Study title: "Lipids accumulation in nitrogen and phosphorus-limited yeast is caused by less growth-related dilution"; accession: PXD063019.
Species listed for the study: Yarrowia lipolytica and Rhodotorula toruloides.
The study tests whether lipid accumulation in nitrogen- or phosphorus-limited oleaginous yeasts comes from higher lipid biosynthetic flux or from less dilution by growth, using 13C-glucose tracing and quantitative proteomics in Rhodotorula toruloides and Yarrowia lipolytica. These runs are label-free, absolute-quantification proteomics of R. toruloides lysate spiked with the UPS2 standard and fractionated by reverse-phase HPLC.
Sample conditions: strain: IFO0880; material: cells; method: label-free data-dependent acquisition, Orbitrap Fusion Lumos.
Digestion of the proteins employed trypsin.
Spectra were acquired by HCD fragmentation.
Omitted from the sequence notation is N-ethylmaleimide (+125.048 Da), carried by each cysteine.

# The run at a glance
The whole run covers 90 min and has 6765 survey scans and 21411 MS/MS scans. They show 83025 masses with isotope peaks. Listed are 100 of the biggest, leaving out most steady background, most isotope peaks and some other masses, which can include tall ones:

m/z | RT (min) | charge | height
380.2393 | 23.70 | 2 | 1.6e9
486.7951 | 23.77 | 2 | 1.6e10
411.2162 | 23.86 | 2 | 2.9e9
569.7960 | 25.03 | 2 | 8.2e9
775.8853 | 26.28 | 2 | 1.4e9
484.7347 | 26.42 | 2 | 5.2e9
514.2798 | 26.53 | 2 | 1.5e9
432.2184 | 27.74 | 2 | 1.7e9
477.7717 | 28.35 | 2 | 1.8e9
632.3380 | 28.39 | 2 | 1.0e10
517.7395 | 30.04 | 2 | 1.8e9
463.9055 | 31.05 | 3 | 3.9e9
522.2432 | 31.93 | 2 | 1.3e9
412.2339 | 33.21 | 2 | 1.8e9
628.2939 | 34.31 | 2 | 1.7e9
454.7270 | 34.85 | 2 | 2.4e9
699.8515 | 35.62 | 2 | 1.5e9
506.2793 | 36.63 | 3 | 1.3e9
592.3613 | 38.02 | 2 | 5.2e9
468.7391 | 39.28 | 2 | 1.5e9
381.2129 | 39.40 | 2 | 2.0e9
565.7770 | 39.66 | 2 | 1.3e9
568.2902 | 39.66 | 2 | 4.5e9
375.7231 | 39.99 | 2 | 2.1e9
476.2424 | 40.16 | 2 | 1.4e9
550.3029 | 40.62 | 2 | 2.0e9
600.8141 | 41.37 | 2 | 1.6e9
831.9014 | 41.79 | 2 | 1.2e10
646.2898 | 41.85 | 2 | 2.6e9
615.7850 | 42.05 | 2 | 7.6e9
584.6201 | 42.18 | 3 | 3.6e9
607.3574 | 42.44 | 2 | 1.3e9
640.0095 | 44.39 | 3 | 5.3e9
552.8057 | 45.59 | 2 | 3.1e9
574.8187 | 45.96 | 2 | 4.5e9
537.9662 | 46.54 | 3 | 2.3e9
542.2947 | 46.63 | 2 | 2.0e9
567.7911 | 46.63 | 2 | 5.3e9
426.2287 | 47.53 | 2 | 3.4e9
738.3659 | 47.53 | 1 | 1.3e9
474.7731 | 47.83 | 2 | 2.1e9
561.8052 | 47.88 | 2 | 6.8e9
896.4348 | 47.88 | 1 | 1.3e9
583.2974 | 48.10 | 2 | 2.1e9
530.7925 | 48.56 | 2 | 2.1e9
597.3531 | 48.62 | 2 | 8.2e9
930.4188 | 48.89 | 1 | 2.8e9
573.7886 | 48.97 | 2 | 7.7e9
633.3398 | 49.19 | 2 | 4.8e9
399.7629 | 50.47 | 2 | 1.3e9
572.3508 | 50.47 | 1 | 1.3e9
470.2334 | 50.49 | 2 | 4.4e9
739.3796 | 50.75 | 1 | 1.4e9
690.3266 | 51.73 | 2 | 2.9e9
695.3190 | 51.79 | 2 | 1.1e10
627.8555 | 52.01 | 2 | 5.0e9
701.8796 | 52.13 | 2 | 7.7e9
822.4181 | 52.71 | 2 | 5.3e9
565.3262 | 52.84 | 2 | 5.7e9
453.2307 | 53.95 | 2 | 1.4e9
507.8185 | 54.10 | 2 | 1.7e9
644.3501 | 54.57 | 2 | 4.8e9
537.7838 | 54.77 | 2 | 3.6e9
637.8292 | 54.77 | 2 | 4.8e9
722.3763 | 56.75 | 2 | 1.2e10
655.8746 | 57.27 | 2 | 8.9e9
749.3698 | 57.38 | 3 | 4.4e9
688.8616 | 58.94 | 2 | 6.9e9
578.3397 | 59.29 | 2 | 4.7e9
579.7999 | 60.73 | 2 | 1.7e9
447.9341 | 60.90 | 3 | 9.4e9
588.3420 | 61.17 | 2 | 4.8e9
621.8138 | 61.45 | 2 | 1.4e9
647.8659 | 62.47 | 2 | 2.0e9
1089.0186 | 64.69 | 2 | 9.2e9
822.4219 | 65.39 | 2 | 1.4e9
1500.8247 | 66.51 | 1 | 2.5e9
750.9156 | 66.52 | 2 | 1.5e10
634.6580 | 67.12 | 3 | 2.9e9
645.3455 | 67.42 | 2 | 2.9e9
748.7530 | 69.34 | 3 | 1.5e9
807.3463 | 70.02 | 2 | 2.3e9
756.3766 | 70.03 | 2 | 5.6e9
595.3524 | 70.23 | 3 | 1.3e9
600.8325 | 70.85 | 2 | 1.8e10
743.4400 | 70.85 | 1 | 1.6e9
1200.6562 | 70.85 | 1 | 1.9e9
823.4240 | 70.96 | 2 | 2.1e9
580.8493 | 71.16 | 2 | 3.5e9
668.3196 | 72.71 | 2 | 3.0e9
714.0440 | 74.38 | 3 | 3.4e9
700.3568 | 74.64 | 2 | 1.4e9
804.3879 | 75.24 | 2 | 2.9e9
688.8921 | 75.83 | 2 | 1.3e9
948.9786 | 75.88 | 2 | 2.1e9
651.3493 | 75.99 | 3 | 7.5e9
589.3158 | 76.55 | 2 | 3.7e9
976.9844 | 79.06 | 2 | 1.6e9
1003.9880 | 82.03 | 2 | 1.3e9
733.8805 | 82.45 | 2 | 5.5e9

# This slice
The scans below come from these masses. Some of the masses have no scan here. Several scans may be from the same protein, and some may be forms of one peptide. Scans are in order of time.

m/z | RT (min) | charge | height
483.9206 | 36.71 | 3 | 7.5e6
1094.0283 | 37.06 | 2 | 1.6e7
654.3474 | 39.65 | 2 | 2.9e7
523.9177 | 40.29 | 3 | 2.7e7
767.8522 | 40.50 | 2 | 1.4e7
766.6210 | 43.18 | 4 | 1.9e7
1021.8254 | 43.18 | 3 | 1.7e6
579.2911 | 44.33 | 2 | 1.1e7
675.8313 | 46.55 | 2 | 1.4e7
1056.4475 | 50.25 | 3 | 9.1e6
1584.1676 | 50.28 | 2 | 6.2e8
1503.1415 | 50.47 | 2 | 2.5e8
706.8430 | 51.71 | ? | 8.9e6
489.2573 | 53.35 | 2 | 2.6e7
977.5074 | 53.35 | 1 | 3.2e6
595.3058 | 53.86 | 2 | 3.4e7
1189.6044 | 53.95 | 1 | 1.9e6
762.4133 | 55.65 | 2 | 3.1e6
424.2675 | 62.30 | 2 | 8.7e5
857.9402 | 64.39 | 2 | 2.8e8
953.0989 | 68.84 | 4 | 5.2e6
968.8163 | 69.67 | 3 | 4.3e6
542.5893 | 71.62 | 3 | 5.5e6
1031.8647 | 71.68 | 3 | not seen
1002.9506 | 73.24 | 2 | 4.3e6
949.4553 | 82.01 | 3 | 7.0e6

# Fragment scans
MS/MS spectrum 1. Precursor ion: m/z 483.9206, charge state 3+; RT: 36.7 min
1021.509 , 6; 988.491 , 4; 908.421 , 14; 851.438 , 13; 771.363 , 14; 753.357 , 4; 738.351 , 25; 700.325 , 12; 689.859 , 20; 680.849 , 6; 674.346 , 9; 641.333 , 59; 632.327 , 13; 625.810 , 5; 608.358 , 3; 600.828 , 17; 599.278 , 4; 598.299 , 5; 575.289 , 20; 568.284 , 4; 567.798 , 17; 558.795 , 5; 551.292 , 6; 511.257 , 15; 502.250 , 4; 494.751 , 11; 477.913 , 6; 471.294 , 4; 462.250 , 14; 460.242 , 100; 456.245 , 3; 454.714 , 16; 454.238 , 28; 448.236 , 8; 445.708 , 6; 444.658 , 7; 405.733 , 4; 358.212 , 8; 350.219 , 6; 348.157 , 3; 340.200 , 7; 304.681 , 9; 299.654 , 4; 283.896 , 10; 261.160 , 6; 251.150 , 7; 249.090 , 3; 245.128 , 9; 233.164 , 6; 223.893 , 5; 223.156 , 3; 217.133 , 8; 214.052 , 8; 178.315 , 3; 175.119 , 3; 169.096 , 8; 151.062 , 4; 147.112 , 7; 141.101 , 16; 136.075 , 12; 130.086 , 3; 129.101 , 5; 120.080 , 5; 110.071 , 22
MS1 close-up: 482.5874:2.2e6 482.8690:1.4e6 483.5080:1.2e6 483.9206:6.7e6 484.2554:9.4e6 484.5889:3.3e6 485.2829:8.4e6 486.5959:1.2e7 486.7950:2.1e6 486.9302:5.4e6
Best candidate: APFIIHATDEAHK - 99%
From: Laccase (AAT19DRAFT_9364, A0A2T0A206)
Peak annotations: {"147.112": "y1 +K", "599.278": "y5", "700.325": "y6 +T", "771.363": "y7 +A", "908.421": "y8 +H", "454.714": "y8++", "1021.509": "y9 +I", "511.257": "y9++", "567.798": "y10++ +I", "641.333": "y11++ +F", "689.859": "y12++ +P", "460.242": "y12+++", "169.096": "b2 +AP", "340.200": "b6++", "129.101": "y1-H2O", "130.086": "y1-NH3", "753.357": "y7-H2O", "445.708": "y8-H2O++", "502.250": "y9-H2O++", "558.795": "y10-H2O++", "632.327": "y11-H2O++", "680.849": "y12-H2O++", "141.101": "a2", "477.913": "parent-H2O+++", "217.133": "internal-PF-CO", "223.156": "internal-IH-CO", "233.164": "internal-FI-CO", "245.128": "internal-PF", "251.150": "internal-IH", "261.160": "internal-FI", "358.212": "internal-PFI", "471.294": "internal-PFII", "608.358": "internal-PFIIH", "110.071": "Imm-H", "120.080": "Imm-F"}

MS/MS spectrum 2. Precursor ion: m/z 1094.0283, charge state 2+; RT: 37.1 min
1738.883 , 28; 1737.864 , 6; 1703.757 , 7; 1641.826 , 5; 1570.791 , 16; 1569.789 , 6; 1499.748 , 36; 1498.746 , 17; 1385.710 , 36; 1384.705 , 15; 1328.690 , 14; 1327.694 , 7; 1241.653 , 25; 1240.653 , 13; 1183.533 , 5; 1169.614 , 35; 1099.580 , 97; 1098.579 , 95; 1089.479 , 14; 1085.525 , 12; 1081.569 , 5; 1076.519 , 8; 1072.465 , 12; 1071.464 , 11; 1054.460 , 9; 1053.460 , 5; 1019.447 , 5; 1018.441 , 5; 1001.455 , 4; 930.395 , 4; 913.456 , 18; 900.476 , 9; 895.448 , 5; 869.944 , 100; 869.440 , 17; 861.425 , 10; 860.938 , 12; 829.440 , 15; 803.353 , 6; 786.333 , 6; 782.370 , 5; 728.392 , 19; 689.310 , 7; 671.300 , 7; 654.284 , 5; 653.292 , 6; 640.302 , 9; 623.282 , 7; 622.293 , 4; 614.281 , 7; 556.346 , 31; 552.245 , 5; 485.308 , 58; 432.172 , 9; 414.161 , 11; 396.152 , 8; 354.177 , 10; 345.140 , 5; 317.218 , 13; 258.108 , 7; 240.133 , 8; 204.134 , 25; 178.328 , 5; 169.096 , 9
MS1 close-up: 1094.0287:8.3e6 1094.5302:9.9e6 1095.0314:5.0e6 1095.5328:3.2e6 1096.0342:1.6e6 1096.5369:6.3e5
Best candidate: SSTSSPAANGSAAPTATGDAPAIGK - 99%
From: BY PROTMAP: gi|342321617|gb|EGU13550.1| Proteophosphoglycan ppg4 [Rhodotorula glutinis ATCC 204091] (FGENESH: predicted gene_8.97, A0A0K3CMJ6)
Peak annotations: {"204.134": "y2 +GK", "317.218": "y3 +I", "485.308": "y5 +PA", "556.346": "y6 +A", "728.392": "y8 +GD", "829.440": "y9 +T", "900.476": "y10 +A", "1098.579": "y12 +PT", "1169.614": "y13 +A", "1240.653": "y14 +A", "1327.694": "y15 +S", "1384.705": "y16 +G", "1498.746": "y17 +N", "1569.789": "y18 +A", "1737.864": "y20 +PA", "869.440": "y20++", "689.310": "b8", "803.353": "b9 +N", "1018.441": "b12 +GSA", "1089.479": "b13 +A", "258.108": "b3-H2O", "345.140": "b4-H2O", "432.172": "b5-H2O", "671.300": "b8-H2O", "786.333": "b9-NH3", "1071.464": "b13-H2O", "1085.525": "parent-NH3++", "169.096": "internal-PA", "240.133": "internal-PAA", "354.177": "internal-PAAN", "1019.447": "b12 isotope", "1072.465": "b13-H2O isotope", "1099.580": "y12 isotope"}

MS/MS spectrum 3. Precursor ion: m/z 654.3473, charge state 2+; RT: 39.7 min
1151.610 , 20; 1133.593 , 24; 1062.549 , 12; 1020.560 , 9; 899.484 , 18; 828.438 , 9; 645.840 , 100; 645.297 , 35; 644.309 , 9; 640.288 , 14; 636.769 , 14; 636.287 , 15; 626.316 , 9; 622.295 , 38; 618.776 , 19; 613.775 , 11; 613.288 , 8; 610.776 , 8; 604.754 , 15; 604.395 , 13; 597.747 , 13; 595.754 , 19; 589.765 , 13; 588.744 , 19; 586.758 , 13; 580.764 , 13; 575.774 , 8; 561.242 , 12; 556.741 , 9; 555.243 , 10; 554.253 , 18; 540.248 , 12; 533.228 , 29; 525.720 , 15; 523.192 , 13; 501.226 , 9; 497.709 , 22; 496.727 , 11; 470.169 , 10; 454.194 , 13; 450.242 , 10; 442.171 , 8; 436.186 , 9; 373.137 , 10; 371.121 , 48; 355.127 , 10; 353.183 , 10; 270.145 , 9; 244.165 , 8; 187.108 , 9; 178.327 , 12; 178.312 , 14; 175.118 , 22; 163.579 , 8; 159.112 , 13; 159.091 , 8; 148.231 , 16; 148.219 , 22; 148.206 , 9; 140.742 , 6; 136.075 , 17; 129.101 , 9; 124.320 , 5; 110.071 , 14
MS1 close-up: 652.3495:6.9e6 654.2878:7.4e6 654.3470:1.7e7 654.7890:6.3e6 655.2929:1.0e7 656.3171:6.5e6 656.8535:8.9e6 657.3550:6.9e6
Best candidate: RMQEVALAYAR - 99%
From: Delta-aminolevulinic acid dehydratase (FGENESH: predicted gene_3.570, A0A0K3CBJ4)
Peak annotations: {"175.118": "y1 +R", "1020.560": "y9", "1151.610": "y10 +M", "644.309": "b5", "828.438": "b7 +AL", "899.484": "b8 +A", "450.242": "b8++", "1062.549": "b9 +Y", "1133.593": "b10 +A", "270.145": "b2-H2O", "626.316": "b5-H2O", "645.840": "parent-NH3++", "136.075": "Imm-Y"}

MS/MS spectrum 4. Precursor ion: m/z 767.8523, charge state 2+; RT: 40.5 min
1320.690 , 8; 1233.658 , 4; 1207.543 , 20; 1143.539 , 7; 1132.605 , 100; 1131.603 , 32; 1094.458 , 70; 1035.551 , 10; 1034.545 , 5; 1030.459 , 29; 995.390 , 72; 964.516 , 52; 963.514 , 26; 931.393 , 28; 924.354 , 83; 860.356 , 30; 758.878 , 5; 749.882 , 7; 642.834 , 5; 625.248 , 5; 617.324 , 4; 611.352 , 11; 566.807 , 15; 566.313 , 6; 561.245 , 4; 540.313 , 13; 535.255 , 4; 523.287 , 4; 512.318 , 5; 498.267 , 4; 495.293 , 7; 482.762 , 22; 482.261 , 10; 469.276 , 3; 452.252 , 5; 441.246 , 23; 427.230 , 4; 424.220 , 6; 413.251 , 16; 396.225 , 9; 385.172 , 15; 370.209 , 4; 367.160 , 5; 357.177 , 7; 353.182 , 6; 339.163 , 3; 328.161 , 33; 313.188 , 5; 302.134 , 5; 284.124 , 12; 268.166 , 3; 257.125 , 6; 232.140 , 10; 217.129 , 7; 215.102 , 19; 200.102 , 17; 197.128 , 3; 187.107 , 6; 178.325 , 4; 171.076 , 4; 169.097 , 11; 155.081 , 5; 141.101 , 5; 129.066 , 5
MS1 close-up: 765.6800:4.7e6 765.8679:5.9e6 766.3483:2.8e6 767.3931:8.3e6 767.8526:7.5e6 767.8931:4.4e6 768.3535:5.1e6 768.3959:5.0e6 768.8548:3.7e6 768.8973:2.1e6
Best candidate: AGAQIVAPSDMM[Oxidation]DGR - 55% / AGAQIVAPSDM[Oxidation]MDGR - 45%
These differ only in where the modification sits.
From: Delta-aminolevulinic acid dehydratase (FGENESH: predicted gene_3.570, A0A0K3CBJ4)
Peak annotations (first sequence): {"232.140": "y2 +GR", "625.248": "y5 +MM[Oxidation]D", "924.354": "y8 +PSD", "995.390": "y9 +A", "1094.458": "y10 +V", "1207.543": "y11 +I", "129.066": "b2 +AG", "200.102": "b3 +A", "328.161": "b4 +Q", "441.246": "b5 +I", "540.313": "b6 +V", "611.352": "b7 +A", "561.245": "y5-CH4SO", "860.356": "y8-CH4SO", "931.393": "y9-CH4SO", "1030.459": "y10-CH4SO", "1143.539": "y11-CH4SO", "424.220": "b5-NH3", "523.287": "b6-NH3", "413.251": "a5", "512.318": "a6", "257.125": "internal-GAQ", "268.166": "internal-VAP", "313.188": "internal-AQI", "370.209": "internal-GAQI"}

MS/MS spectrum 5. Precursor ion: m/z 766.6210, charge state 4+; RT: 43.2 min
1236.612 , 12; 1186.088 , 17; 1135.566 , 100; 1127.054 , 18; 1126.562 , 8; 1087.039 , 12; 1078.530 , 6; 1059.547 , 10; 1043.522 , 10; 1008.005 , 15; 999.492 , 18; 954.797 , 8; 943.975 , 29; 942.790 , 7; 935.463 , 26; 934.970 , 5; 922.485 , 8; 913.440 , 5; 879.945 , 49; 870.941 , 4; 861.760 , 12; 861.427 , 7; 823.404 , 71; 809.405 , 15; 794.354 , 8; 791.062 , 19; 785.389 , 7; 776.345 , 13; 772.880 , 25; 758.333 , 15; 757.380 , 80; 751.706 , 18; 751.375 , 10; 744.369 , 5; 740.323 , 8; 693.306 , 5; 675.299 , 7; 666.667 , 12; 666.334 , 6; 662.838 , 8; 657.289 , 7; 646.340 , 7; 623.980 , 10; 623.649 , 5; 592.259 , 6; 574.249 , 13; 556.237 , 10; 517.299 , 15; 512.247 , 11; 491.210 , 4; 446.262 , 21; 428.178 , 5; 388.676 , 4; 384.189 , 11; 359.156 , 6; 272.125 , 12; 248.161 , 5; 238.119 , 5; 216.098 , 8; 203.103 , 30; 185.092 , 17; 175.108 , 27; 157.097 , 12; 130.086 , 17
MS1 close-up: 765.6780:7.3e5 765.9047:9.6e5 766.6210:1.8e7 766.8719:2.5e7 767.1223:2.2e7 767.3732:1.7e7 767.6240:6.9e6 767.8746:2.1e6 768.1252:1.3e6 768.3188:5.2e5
Best candidate: TTSSSQTTPSAQQLTGYHQHLYEAPTTK - 99%
From: Proteophosphoglycan ppg4 (AAT19DRAFT_14366, A0A2T0ABF4)
Peak annotations: {"248.161": "y2 +TK", "175.108": "y3++ +T", "446.262": "y4 +P", "517.299": "y5 +A", "646.340": "y6 +E", "809.405": "y7 +Y", "922.485": "y8 +L", "1059.547": "y9 +H", "662.838": "y11++ +HQ", "744.369": "y12++ +Y", "772.880": "y13++ +G", "823.404": "y14++ +T", "879.945": "y15++ +L", "943.975": "y16++ +Q", "1008.005": "y17++ +Q", "1043.522": "y18++ +A", "1087.039": "y19++ +S", "1135.566": "y20++ +P", "757.380": "y20+++", "1186.088": "y21++ +T", "791.062": "y21+++", "1236.612": "y22++ +T", "203.103": "b2 +TT", "592.259": "b6", "693.306": "b7 +T", "794.354": "b8 +T", "130.086": "y1-NH3", "870.941": "y15-H2O++", "934.970": "y16-H2O++", "935.463": "y16-NH3++", "999.492": "y17-NH3++", "1078.530": "y19-NH3++", "1126.562": "y20-H2O++", "1127.054": "y20-NH3++", "185.092": "b2-H2O", "272.125": "b3-H2O", "359.156": "b4-H2O", "574.249": "b6-H2O", "675.299": "b7-H2O", "776.345": "b8-H2O", "216.098": "internal-SQ", "384.189": "internal-PSAQ", "512.247": "internal-PSAQQ"}

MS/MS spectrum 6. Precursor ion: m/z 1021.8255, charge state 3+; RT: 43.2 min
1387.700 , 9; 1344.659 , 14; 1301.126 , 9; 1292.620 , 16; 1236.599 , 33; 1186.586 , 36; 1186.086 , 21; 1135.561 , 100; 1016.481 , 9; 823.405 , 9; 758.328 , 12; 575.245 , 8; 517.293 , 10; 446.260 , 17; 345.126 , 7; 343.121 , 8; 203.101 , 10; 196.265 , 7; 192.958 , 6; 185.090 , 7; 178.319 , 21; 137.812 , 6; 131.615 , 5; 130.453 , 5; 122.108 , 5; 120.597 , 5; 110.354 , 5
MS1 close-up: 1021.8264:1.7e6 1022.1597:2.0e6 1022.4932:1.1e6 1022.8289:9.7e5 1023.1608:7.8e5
The same neutral mass as scan 5, in a different charge state and at about the same time. The peaks in common include that scan's b2, y4, y5, y14++, y20++, y21++ and y22++.
Best candidate: TTSSSQTTPSAQQLTGYHQHLYEAPTTK - 90%
From: Proteophosphoglycan ppg4 (AAT19DRAFT_14366, A0A2T0ABF4)
Peak annotations: {"446.260": "y4", "517.293": "y5 +A", "823.405": "y14++", "1135.561": "y20++", "1186.086": "y21++ +T", "1236.599": "y22++ +T", "1387.700": "y25++ +SSQ", "203.101": "b2 +TT", "185.090": "b2-H2O", "1186.586": "y21++ isotope"}

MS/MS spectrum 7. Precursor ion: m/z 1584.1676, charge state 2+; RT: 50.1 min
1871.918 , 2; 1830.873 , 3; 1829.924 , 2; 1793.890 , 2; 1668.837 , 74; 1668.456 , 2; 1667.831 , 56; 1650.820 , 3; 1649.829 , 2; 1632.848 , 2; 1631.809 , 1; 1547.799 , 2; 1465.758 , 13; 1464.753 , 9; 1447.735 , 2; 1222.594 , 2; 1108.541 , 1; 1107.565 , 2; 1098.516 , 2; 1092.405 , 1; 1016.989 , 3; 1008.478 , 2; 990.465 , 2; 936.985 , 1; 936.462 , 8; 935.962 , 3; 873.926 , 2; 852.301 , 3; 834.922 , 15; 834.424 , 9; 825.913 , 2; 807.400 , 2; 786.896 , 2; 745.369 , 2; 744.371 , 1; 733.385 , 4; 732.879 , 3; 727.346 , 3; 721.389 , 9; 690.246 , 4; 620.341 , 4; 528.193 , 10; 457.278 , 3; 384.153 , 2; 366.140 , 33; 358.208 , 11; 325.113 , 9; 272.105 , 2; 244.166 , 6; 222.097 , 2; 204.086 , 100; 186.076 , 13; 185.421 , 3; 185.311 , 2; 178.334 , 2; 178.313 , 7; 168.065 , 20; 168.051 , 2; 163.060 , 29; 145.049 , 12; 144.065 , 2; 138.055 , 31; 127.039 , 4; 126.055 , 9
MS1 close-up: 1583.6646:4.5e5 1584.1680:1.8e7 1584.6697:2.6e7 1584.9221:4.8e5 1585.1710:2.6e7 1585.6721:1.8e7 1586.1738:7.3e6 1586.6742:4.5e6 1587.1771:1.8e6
Best candidate: ASMLNN[Glycan:HexNAc2Hex8]ITYVNPK - 90%
From: Laccase (AAT19DRAFT_9364, A0A2T0A206)
Peak annotations: {"244.166": "y2 +PK", "358.208": "y3 +N", "457.278": "y4 +V", "620.341": "y5 +Y", "721.389": "y6 +T", "744.371": "b7", "1008.478": "b9 +TY", "272.105": "b3-H2O", "727.346": "b7-NH3", "990.465": "b9-H2O", "138.055": "HexNAc fragment oxonium", "144.065": "HexNAc fragment oxonium", "168.065": "HexNAc-2H2O oxonium", "186.076": "HexNAc-H2O oxonium", "204.086": "HexNAc oxonium", "366.140": "HexHexNAc oxonium", "528.193": "Hex2HexNAc oxonium", "732.879": "Y0++", "834.424": "Y1++", "935.962": "Y2++", "1016.989": "Y3++", "1464.753": "Y0", "1667.831": "Y1", "733.385": "Y0++ isotope", "834.922": "Y1++ isotope", "1465.758": "Y0 isotope", "1668.837": "Y1 isotope"}

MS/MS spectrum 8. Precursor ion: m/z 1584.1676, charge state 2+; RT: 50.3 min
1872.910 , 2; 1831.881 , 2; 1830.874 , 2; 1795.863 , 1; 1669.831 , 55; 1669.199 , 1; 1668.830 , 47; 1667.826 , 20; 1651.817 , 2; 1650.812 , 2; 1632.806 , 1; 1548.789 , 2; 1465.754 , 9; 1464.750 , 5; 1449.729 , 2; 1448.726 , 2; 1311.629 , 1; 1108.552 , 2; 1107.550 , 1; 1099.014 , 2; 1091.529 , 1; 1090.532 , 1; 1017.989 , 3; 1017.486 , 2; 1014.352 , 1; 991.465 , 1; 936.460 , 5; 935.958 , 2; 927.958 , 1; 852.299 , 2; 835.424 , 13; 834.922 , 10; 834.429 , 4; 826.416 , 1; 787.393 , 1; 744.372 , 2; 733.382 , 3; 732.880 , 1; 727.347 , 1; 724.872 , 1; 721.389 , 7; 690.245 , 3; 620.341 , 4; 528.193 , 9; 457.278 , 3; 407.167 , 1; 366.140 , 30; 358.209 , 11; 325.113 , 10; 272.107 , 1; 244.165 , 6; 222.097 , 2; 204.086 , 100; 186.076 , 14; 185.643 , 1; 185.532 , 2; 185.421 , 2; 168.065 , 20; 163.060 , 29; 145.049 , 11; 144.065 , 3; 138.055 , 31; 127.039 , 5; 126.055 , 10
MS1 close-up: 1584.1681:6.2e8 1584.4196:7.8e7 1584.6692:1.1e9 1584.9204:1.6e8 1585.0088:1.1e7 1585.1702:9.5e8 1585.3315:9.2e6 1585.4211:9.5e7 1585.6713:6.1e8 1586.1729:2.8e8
Best candidate: ASMLNN[Glycan:HexNAc2Hex8]ITYVNPK - 90%
From: Laccase (AAT19DRAFT_9364, A0A2T0A206)
Peak annotations: {"244.165": "y2 +PK", "358.209": "y3 +N", "457.278": "y4 +V", "620.341": "y5 +Y", "721.389": "y6 +T", "744.372": "b7", "1107.550": "b10 +TYV", "272.107": "b3-H2O", "727.347": "b7-NH3", "991.465": "b9-NH3", "1090.532": "b10-NH3", "138.055": "HexNAc fragment oxonium", "144.065": "HexNAc fragment oxonium", "168.065": "HexNAc-2H2O oxonium", "186.076": "HexNAc-H2O oxonium", "204.086": "HexNAc oxonium", "366.140": "HexHexNAc oxonium", "528.193": "Hex2HexNAc oxonium", "732.880": "Y0++", "935.958": "Y2++", "1464.750": "Y0", "1667.826": "Y1", "936.460": "Y2++ isotope", "1091.529": "b10-NH3 isotope"}

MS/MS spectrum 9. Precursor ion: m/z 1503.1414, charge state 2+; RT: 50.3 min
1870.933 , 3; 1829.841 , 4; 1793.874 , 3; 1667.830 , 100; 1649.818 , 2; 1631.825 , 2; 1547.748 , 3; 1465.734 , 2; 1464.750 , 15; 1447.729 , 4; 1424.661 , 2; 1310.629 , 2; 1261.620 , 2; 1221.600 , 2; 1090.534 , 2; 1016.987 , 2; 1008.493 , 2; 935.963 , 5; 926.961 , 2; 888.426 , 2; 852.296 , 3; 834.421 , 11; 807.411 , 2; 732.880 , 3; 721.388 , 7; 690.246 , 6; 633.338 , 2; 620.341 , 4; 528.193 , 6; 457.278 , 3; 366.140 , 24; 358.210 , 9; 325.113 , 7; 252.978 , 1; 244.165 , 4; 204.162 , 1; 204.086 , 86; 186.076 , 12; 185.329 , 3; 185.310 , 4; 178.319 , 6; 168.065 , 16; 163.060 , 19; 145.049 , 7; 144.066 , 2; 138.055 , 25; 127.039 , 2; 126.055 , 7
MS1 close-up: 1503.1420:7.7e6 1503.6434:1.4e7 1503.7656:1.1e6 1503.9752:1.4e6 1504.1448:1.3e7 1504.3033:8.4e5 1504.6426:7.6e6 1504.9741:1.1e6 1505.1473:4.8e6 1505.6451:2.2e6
Best candidate: ASMLNN[Glycan:HexNAc2Hex7]ITYVNPK - 90%
From: Laccase (AAT19DRAFT_9364, A0A2T0A206)
Peak annotations: {"244.165": "y2 +PK", "358.210": "y3 +N", "457.278": "y4 +V", "620.341": "y5 +Y", "721.388": "y6 +T", "1008.493": "b9", "1221.600": "b11 +VN", "1090.534": "b10-NH3", "138.055": "HexNAc fragment oxonium", "144.066": "HexNAc fragment oxonium", "168.065": "HexNAc-2H2O oxonium", "186.076": "HexNAc-H2O oxonium", "204.086": "HexNAc oxonium", "366.140": "HexHexNAc oxonium", "528.193": "Hex2HexNAc oxonium", "732.880": "Y0++", "834.421": "Y1++", "935.963": "Y2++", "1016.987": "Y3++", "1464.750": "Y0", "1667.830": "Y1"}

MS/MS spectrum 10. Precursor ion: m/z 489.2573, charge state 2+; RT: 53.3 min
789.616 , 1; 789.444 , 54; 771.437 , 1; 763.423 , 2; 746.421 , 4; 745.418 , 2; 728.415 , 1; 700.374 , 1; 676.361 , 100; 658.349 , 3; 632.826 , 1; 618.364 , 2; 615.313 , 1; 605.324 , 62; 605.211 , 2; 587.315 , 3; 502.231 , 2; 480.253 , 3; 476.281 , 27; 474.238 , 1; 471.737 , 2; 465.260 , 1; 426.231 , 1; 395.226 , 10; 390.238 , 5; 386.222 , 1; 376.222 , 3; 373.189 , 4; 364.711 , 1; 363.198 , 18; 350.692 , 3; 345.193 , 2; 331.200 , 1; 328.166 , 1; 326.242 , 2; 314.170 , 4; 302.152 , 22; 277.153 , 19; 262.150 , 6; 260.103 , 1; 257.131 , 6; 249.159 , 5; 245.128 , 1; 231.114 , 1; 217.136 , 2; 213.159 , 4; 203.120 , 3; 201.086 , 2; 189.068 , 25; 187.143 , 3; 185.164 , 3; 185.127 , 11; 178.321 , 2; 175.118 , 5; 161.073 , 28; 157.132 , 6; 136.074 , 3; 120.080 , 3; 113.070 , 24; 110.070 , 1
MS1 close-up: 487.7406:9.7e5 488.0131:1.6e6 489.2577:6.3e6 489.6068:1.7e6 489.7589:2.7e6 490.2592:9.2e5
Best candidate: GMLAELTSR - 99%
From: Tyrosine--tRNA ligase (FGENESH: predicted gene_3.341, A0A0K3C8H5)
Peak annotations: {"175.118": "y1 +R", "262.150": "y2 +S", "363.198": "y3 +T", "476.281": "y4 +L", "605.324": "y5 +E", "676.361": "y6 +A", "789.444": "y7 +L", "395.226": "y7++", "189.068": "b2 +GM", "302.152": "b3 +L", "373.189": "b4 +A", "502.231": "b5 +E", "615.313": "b6 +L", "587.315": "y5-H2O", "658.349": "y6-H2O", "771.437": "y7-H2O", "386.222": "y7-H2O++", "161.073": "a2", "345.193": "a4", "474.238": "a5", "480.253": "parent-H2O++", "157.132": "internal-LA-CO", "185.127": "internal-LA", "201.086": "internal-AE", "314.170": "internal-LAE"}

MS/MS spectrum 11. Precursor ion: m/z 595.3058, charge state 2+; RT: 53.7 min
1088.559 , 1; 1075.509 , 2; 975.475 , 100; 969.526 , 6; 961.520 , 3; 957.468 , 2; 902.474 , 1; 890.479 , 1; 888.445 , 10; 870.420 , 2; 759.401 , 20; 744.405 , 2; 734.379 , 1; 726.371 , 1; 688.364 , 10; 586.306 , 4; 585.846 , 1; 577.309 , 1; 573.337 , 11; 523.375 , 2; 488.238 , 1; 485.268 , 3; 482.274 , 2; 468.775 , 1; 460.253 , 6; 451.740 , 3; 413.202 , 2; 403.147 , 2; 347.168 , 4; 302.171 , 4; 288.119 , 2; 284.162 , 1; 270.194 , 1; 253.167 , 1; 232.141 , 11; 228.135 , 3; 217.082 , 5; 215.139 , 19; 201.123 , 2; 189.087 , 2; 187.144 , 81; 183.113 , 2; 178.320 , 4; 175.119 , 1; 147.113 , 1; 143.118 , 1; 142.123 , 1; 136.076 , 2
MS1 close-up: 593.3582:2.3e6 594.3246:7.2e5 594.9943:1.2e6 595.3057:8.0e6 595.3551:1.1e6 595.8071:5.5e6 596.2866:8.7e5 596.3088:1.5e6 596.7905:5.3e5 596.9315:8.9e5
Best candidate: TISEADLLDGR - 99%
From: Tyrosine--tRNA ligase (FGENESH: predicted gene_3.341, A0A0K3C8H5)
Peak annotations: {"175.119": "y1 +R", "232.141": "y2 +G", "347.168": "y3 +D", "460.253": "y4 +L", "573.337": "y5 +L", "688.364": "y6 +D", "759.401": "y7 +A", "888.445": "y8 +E", "975.475": "y9 +S", "488.238": "y9++", "1088.559": "y10 +I", "215.139": "b2 +TI", "302.171": "b3 +S", "957.468": "y9-H2O", "284.162": "b3-H2O", "413.202": "b4-H2O", "187.144": "a2", "586.306": "parent-H2O++", "183.113": "internal-IS-H2O", "189.087": "internal-SE-CO", "201.123": "internal-IS", "217.082": "internal-SE", "288.119": "internal-SEA", "403.147": "internal-SEAD"}

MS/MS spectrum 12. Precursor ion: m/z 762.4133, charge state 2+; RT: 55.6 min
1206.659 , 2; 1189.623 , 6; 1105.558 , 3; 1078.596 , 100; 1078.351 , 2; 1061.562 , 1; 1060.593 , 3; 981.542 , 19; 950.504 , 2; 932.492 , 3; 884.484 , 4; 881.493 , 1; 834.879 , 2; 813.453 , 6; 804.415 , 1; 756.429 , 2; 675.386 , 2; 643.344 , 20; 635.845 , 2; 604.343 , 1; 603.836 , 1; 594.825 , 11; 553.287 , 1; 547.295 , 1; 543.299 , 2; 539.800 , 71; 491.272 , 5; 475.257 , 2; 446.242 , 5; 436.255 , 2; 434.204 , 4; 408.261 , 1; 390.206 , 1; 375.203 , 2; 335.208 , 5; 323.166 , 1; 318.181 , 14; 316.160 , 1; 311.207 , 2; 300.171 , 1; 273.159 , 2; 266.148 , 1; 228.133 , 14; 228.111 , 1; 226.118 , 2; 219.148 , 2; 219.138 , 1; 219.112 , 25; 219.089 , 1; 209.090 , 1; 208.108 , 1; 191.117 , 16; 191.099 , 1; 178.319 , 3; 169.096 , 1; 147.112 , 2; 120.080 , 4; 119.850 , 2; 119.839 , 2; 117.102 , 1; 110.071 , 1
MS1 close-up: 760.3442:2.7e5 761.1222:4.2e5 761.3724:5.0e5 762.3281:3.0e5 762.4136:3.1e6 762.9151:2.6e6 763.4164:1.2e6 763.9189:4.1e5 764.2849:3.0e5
Best candidate: AFVQPPAGLPAAQEK - 99%
From: FGENESH: predicted gene_8.422 protein (FGENESH: predicted gene_8.422, A0A0K3CNF1)
Peak annotations: {"147.112": "y1 +K", "475.257": "y4 +AQE", "643.344": "y6 +PA", "756.429": "y7 +L", "813.453": "y8 +G", "884.484": "y9 +A", "981.542": "y10 +P", "491.272": "y10++", "1078.596": "y11 +P", "539.800": "y11++", "1206.659": "y12 +Q", "603.836": "y12++", "219.112": "b2 +AF", "318.181": "b3 +V", "446.242": "b4 +Q", "543.299": "b5 +P", "881.493": "b9", "1060.593": "y11-H2O", "1061.562": "y11-NH3", "1189.623": "y12-NH3", "594.825": "y12-H2O++", "300.171": "b3-H2O", "191.117": "a2", "226.118": "internal-QP", "228.133": "internal-VQ", "375.203": "internal-FVQ", "436.255": "internal-PPAGL", "120.080": "Imm-F", "604.343": "y12++ isotope"}

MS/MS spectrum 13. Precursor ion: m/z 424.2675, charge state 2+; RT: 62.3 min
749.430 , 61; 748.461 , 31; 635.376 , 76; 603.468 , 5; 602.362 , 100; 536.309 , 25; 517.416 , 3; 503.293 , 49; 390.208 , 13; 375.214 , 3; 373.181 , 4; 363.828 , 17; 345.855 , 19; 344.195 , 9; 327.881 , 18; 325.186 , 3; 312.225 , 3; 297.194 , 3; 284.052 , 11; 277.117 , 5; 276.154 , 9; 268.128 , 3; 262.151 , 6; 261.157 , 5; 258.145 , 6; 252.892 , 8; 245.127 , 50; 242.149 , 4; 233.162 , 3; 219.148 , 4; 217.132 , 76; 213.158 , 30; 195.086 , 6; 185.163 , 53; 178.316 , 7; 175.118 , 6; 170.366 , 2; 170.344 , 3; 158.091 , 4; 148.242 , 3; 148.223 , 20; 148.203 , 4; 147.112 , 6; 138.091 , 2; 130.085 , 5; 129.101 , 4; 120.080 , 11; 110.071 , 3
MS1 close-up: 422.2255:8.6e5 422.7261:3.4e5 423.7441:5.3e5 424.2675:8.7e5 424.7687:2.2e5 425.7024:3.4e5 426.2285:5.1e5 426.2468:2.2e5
Best candidate: VLVLFEK - 75% / none of these - 25%
From: BY PROTMAP: gi|472585603|gb|EMS23154.1| splicing factor U2AF 65 kDa subunit [Rhodosporidium toruloides NP11] gi|647400712|emb|CDR46411.1| RHTO0S12e04170g1_1 [Rhodosporidium toruloides] (FGENESH: predicted gene_14.93, A0A0K3CPQ8), if the peptide is right
Peak annotations: {"147.112": "y1 +K", "276.154": "y2 +E", "536.309": "y4 +LF", "635.376": "y5 +V", "748.461": "y6 +L", "213.158": "b2 +VL", "312.225": "b3 +V", "129.101": "y1-H2O", "130.085": "y1-NH3", "258.145": "y2-H2O", "185.163": "a2", "120.080": "Imm-F"}

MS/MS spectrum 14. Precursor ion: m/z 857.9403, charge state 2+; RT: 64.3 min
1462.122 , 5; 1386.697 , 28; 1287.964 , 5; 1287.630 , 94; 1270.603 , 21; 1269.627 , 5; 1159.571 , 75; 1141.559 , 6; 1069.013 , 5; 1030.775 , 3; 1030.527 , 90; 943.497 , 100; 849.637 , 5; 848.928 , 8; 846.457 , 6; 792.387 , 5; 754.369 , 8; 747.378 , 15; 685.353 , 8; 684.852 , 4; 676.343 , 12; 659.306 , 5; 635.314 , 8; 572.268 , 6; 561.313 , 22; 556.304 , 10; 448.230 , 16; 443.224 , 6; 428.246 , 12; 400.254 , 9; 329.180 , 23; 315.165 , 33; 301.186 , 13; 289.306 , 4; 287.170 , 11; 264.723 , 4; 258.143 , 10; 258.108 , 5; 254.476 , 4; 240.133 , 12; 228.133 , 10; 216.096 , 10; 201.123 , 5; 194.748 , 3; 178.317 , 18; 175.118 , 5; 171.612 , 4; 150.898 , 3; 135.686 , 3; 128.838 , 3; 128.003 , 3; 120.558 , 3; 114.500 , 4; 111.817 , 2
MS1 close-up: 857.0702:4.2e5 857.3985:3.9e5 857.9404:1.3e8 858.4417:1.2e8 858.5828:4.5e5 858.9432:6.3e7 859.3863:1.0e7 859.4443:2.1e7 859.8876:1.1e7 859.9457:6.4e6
Best candidate: ISGAVQESPVADISWR - 99%
From: BY PROTMAP: gi|342321617|gb|EGU13550.1| Proteophosphoglycan ppg4 [Rhodotorula glutinis ATCC 204091] (FGENESH: predicted gene_8.97, A0A0K3CMJ6)
Peak annotations: {"175.118": "y1 +R", "448.230": "y3 +SW", "561.313": "y4 +I", "676.343": "y5 +D", "747.378": "y6 +A", "846.457": "y7 +V", "943.497": "y8 +P", "1030.527": "y9 +S", "1159.571": "y10 +E", "1287.630": "y11 +Q", "1386.697": "y12 +V", "201.123": "b2 +IS", "258.143": "b3 +G", "329.180": "b4 +A", "428.246": "b5 +V", "556.304": "b6 +Q", "685.353": "b7 +E", "659.306": "y5-NH3", "1141.559": "y10-H2O", "1269.627": "y11-H2O", "1270.603": "y11-NH3", "635.314": "y11-H2O++", "684.852": "y12-H2O++", "792.387": "y15-H2O++", "240.133": "b3-H2O", "754.369": "b8-H2O", "301.186": "a4", "400.254": "a5", "848.928": "parent-H2O++", "216.096": "internal-SGA", "228.133": "internal-VQ", "258.108": "internal-QE", "315.165": "internal-SGAV"}

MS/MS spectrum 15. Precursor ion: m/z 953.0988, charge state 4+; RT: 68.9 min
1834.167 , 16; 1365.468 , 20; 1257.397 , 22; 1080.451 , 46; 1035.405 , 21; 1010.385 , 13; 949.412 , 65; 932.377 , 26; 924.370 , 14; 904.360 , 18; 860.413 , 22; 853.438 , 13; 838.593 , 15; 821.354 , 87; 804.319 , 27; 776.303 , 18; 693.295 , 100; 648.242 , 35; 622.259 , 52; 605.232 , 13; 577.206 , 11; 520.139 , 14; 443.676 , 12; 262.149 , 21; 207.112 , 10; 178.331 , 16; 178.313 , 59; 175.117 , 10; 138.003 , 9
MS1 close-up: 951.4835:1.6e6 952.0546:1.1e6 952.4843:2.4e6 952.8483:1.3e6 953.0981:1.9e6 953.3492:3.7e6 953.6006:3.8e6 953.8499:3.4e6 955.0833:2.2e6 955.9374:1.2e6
Best candidate: no peptide assigned

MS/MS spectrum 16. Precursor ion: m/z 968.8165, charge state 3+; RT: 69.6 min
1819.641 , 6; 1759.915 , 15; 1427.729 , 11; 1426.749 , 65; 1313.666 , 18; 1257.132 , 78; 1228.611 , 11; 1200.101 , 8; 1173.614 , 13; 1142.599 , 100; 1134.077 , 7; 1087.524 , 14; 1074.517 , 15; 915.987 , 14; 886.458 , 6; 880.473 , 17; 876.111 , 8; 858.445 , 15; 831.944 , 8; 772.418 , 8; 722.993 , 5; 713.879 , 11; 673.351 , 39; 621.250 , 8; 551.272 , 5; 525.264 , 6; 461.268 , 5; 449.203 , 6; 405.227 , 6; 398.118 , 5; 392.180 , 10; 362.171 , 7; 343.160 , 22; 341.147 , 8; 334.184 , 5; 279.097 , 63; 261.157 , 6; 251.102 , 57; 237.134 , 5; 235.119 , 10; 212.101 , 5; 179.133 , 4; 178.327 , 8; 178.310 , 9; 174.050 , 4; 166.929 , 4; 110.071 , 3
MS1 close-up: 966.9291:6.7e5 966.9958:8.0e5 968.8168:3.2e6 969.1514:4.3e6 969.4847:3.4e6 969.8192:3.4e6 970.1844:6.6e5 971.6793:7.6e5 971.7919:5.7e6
Best candidate: DYLGGDPNEIAPHVPGVVSTNVPDTVNK - 99%
From: BY PROTMAP: gi|472585603|gb|EMS23154.1| splicing factor U2AF 65 kDa subunit [Rhodosporidium toruloides NP11] gi|647400712|emb|CDR46411.1| RHTO0S12e04170g1_1 [Rhodosporidium toruloides] (FGENESH: predicted gene_14.93, A0A0K3CPQ8)
Peak annotations: {"261.157": "y2 +NK", "461.268": "y4 +TV", "673.351": "y6 +PD", "772.418": "y7 +V", "886.458": "y8 +N", "1173.614": "y11 +VST", "1426.749": "y14 +PGV", "713.879": "y14++", "831.944": "y16++ +HV", "1759.915": "y17 +P", "880.473": "y17++", "915.987": "y18++ +A", "1142.599": "y22++", "1200.101": "y23++ +D", "1228.611": "y24++ +G", "1257.132": "y25++ +G", "1313.666": "y26++ +L", "279.097": "b2 +DY", "392.180": "b3 +L", "449.203": "b4 +G", "621.250": "b6 +GD", "1134.077": "y22-NH3++", "251.102": "a2", "212.101": "internal-PN", "235.119": "internal-PH", "237.134": "internal-HV", "334.184": "internal-PHV", "341.147": "internal-PNE", "343.160": "internal-LGGD", "405.227": "internal-APHV", "525.264": "internal-PNEIA", "110.071": "Imm-H"}

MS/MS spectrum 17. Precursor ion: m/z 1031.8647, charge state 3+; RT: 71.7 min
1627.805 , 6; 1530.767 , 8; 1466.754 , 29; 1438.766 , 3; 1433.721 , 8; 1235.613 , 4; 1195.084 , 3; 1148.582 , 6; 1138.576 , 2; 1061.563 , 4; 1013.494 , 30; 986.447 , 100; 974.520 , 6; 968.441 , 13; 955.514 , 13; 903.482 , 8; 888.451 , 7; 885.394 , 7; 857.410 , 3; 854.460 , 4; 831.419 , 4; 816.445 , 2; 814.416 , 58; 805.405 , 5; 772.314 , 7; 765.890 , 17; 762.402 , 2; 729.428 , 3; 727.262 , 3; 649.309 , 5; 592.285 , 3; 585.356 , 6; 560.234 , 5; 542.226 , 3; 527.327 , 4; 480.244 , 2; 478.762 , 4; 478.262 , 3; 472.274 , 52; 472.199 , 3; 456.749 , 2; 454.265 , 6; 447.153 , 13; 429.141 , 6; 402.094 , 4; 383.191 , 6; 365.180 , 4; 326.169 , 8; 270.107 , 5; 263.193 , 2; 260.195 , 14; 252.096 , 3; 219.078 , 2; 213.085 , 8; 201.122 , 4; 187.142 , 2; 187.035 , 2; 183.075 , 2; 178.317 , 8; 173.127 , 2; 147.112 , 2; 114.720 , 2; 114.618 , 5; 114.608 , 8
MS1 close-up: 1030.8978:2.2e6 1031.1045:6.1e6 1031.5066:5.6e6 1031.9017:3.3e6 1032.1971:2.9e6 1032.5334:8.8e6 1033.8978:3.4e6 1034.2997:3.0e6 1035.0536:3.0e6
Best candidate: TVYDLLLGPHASAQPPPTSSSASSTTPAALR - 90%
From: Magnesium transporter (FGENESH: predicted gene_3.185, A0A0K3CAI4)
Peak annotations: {"527.327": "y5", "729.428": "y7 +TT", "816.445": "y8 +S", "903.482": "y9 +S", "974.520": "y10 +A", "1061.563": "y11 +S", "1148.582": "y12 +S", "1235.613": "y13 +S", "1433.721": "y15 +PT", "1530.767": "y16 +P", "765.890": "y16++", "1627.805": "y17 +P", "814.416": "y17++", "1138.576": "y24++", "1195.084": "y25++ +L", "201.122": "b2 +TV", "592.285": "b5 +YDL", "1466.754": "b14", "478.762": "y10-H2O++", "805.405": "y17-H2O++", "173.127": "a2", "1438.766": "a14", "383.191": "internal-PPTS", "480.244": "internal-PPPTS"}

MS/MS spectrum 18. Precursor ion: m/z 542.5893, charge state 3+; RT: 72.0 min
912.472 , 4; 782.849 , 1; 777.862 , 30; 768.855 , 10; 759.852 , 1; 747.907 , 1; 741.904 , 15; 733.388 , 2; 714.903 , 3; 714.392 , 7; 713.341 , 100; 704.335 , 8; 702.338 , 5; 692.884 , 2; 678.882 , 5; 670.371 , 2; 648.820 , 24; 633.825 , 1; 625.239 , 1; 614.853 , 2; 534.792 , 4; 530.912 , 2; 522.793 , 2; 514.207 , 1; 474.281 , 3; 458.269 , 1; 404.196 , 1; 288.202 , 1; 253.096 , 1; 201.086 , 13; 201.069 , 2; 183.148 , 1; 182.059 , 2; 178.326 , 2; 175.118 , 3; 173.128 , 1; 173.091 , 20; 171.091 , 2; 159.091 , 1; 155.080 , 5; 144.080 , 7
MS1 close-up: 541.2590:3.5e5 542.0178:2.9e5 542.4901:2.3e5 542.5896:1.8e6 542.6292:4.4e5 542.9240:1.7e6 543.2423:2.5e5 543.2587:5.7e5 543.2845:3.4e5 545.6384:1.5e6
Best candidate: AEECRPICWLR - 99%
From: Proteophosphoglycan ppg4 (AAT19DRAFT_14366, A0A2T0ABF4)
Peak annotations: {"175.118": "y1 +R", "288.202": "y2 +L", "474.281": "y3 +W", "702.338": "y4 +C", "912.472": "y6 +PI", "534.792": "y7++ +R", "648.820": "y8++ +C", "713.341": "y9++ +E", "777.862": "y10++ +E", "201.086": "b2 +AE", "704.335": "y9-H2O++", "768.855": "y10-H2O++", "173.091": "a2", "514.207": "internal-ECR", "159.091": "Imm-W"}

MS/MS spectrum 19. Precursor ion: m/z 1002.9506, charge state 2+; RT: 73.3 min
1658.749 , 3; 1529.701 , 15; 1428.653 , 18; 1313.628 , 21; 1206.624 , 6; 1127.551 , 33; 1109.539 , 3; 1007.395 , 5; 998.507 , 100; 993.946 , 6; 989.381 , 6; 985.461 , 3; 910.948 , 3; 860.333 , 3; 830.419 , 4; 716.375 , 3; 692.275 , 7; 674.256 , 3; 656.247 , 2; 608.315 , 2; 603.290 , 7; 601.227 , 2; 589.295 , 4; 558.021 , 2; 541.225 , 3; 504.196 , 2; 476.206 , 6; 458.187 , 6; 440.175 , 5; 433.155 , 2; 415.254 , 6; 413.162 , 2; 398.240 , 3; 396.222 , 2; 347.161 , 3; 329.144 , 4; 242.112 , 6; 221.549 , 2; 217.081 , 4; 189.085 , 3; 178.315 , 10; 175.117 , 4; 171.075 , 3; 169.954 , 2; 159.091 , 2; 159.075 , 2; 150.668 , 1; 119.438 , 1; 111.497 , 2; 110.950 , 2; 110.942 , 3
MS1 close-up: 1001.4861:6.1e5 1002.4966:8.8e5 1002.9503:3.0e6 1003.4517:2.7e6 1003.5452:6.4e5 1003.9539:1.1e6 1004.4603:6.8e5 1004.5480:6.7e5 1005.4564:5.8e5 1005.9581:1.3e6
Best candidate: TSASETDWEPANICSIR - 99%
From: Proteophosphoglycan ppg4 (AAT19DRAFT_14366, A0A2T0ABF4)
Peak annotations: {"175.117": "y1 +R", "603.290": "y4 +CSI", "716.375": "y5 +I", "830.419": "y6 +N", "998.507": "y8 +PA", "1127.551": "y9 +E", "1313.628": "y10 +W", "1428.653": "y11 +D", "1529.701": "y12 +T", "1658.749": "y13 +E", "189.085": "b2 +TS", "692.275": "b7", "1007.395": "b9 +WE", "1109.539": "y9-H2O", "171.075": "b2-H2O", "242.112": "b3-H2O", "329.144": "b4-H2O", "458.187": "b5-H2O", "674.256": "b7-H2O", "860.333": "b8-H2O", "989.381": "b9-H2O", "993.946": "parent-H2O++", "159.075": "internal-SA", "217.081": "internal-SE", "396.222": "internal-PANI", "433.155": "internal-SETD", "159.091": "Imm-W"}

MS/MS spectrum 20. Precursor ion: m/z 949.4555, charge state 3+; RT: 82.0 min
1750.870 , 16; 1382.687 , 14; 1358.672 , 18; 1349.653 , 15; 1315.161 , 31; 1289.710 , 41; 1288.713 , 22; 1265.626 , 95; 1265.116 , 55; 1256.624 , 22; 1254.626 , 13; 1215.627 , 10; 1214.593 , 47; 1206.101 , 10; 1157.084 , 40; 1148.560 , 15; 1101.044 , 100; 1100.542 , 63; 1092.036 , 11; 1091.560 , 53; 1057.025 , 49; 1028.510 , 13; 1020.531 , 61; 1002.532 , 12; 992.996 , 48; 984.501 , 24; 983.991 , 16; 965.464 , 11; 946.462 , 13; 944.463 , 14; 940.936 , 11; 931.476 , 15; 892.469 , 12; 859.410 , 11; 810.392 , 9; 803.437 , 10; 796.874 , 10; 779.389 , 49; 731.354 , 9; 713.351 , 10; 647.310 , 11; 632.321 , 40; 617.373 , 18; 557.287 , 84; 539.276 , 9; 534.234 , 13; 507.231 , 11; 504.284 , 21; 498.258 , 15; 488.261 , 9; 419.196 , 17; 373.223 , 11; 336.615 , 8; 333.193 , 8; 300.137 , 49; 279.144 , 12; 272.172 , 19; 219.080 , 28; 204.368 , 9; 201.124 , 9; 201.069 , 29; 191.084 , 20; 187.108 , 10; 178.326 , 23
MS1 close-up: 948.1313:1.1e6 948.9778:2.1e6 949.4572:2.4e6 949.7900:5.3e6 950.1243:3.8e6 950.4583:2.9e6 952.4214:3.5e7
Best candidate: MSVTDLSGAPHGPVDQYAAGLFGW[Oxidation]TPR - 75% / none of these - 25%
From: Laccase (AAT19DRAFT_9364, A0A2T0A206), if the peptide is right
Peak annotations: {"272.172": "y2 +PR", "373.223": "y3 +T", "632.321": "y5 +GW[Oxidation]", "779.389": "y6 +F", "892.469": "y7 +L", "1020.531": "y9 +AG", "1091.560": "y10 +A", "1254.626": "y11 +Y", "1382.687": "y12 +Q", "1750.870": "y16", "944.463": "y17++ +H", "992.996": "y18++ +P", "1028.510": "y19++ +A", "1057.025": "y20++ +G", "1100.542": "y21++ +S", "1157.084": "y22++ +L", "1214.593": "y23++ +D", "1265.116": "y24++ +T", "219.080": "b2 +MS", "419.196": "b4 +VT", "647.310": "b6 +DL", "1349.653": "b14", "796.874": "b16++ +DQ", "557.287": "y4-H2O", "279.144": "y4-H2O++", "931.476": "y8-H2O", "1002.532": "y9-H2O", "983.991": "y18-H2O++", "1092.036": "y21-NH3++", "1148.560": "y22-NH3++", "201.069": "b2-H2O", "300.137": "b3-H2O", "940.936": "b19-NH3++", "191.084": "a2", "187.108": "internal-SV", "201.124": "internal-VT", "488.261": "internal-PHGPV", "984.501": "y18-H2O++ isotope", "1101.044": "y21++ isotope", "1265.626": "y24++ isotope"}

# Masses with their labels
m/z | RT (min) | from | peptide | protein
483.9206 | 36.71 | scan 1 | APFIIHATDEAHK | Laccase (A0A2T0A206)
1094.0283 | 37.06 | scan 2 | SSTSSPAANGSAAPTATGDAPAIGK | BY PROTMAP: gi|342321617|gb|EGU13550.1| Proteophosphoglycan ppg4 [Rhodotorula glutinis ATCC 204091] (A0A0K3CMJ6)
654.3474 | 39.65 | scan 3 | RMQEVALAYAR | Delta-aminolevulinic acid dehydratase (A0A0K3CBJ4)
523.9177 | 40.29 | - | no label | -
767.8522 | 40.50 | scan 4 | AGAQIVAPSDMM[Oxidation]DGR (site uncertain) | Delta-aminolevulinic acid dehydratase (A0A0K3CBJ4)
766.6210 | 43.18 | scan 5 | TTSSSQTTPSAQQLTGYHQHLYEAPTTK | Proteophosphoglycan ppg4 (A0A2T0ABF4)
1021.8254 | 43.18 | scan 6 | TTSSSQTTPSAQQLTGYHQHLYEAPTTK | Proteophosphoglycan ppg4 (A0A2T0ABF4)
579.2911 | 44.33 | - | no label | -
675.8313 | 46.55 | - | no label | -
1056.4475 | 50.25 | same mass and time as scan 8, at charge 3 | ASMLNN[Glycan:HexNAc2Hex8]ITYVNPK | Laccase (A0A2T0A206)
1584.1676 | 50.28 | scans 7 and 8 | ASMLNN[Glycan:HexNAc2Hex8]ITYVNPK | Laccase (A0A2T0A206)
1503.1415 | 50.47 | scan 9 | ASMLNN[Glycan:HexNAc2Hex7]ITYVNPK | Laccase (A0A2T0A206)
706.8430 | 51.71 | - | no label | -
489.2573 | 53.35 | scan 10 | GMLAELTSR | Tyrosine--tRNA ligase (A0A0K3C8H5)
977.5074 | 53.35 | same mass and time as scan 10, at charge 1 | GMLAELTSR | Tyrosine--tRNA ligase (A0A0K3C8H5)
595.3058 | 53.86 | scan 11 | TISEADLLDGR | Tyrosine--tRNA ligase (A0A0K3C8H5)
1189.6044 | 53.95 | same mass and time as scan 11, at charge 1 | TISEADLLDGR | Tyrosine--tRNA ligase (A0A0K3C8H5)
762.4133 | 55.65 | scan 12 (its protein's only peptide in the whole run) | AFVQPPAGLPAAQEK | FGENESH: predicted gene_8.422 protein (A0A0K3CNF1) (rests on one peptide)
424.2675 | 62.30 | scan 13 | VLVLFEK (uncertain) | BY PROTMAP: gi|472585603|gb|EMS23154.1| splicing factor U2AF 65 kDa subunit [Rhodosporidium toruloides NP11] gi|647400712|emb|CDR46411.1| RHTO0S12e04170g1_1 [Rhodosporidium toruloides] (A0A0K3CPQ8), if the peptide is right
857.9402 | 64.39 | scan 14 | ISGAVQESPVADISWR | BY PROTMAP: gi|342321617|gb|EGU13550.1| Proteophosphoglycan ppg4 [Rhodotorula glutinis ATCC 204091] (A0A0K3CMJ6)
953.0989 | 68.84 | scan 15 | no label | -
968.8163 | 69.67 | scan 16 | DYLGGDPNEIAPHVPGVVSTNVPDTVNK | BY PROTMAP: gi|472585603|gb|EMS23154.1| splicing factor U2AF 65 kDa subunit [Rhodosporidium toruloides NP11] gi|647400712|emb|CDR46411.1| RHTO0S12e04170g1_1 [Rhodosporidium toruloides] (A0A0K3CPQ8)
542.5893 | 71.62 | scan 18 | AEECRPICWLR | Proteophosphoglycan ppg4 (A0A2T0ABF4)
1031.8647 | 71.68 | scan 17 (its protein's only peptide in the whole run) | TVYDLLLGPHASAQPPPTSSSASSTTPAALR | Magnesium transporter (A0A0K3CAI4) (rests on one peptide)
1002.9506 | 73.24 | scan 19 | TSASETDWEPANICSIR | Proteophosphoglycan ppg4 (A0A2T0ABF4)
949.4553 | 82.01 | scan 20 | MSVTDLSGAPHGPVDQYAAGLFGW[Oxidation]TPR (uncertain) | Laccase (A0A2T0A206), if the peptide is right

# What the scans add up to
- Scans 1, 7, 8 and 9: 2 peptides of Laccase (AAT19DRAFT_9364, A0A2T0A206). These scans cover residues 136-148 and 365-377 of its 633 residues. Scan 20 may belong here too.
- Scans 2 and 14: 2 peptides of BY PROTMAP: gi|342321617|gb|EGU13550.1| Proteophosphoglycan ppg4 [Rhodotorula glutinis ATCC 204091] (FGENESH: predicted gene_8.97, A0A0K3CMJ6). These scans cover residues 175-199 and 386-401 of its 896 residues.
- Scans 3 and 4: 2 peptides of Delta-aminolevulinic acid dehydratase (FGENESH: predicted gene_3.570, A0A0K3CBJ4). These scans cover residues 166-191 of its 1732 residues.
- Scans 5, 6, 18 and 19: 3 peptides of Proteophosphoglycan ppg4 (AAT19DRAFT_14366, A0A2T0ABF4). These scans cover residues 149-159, 409-425 and 504-531 of its 810 residues.
- Scans 10 and 11: 2 peptides of Tyrosine--tRNA ligase (FGENESH: predicted gene_3.341, A0A0K3C8H5). These scans cover residues 41-49 and 468-478 of its 495 residues.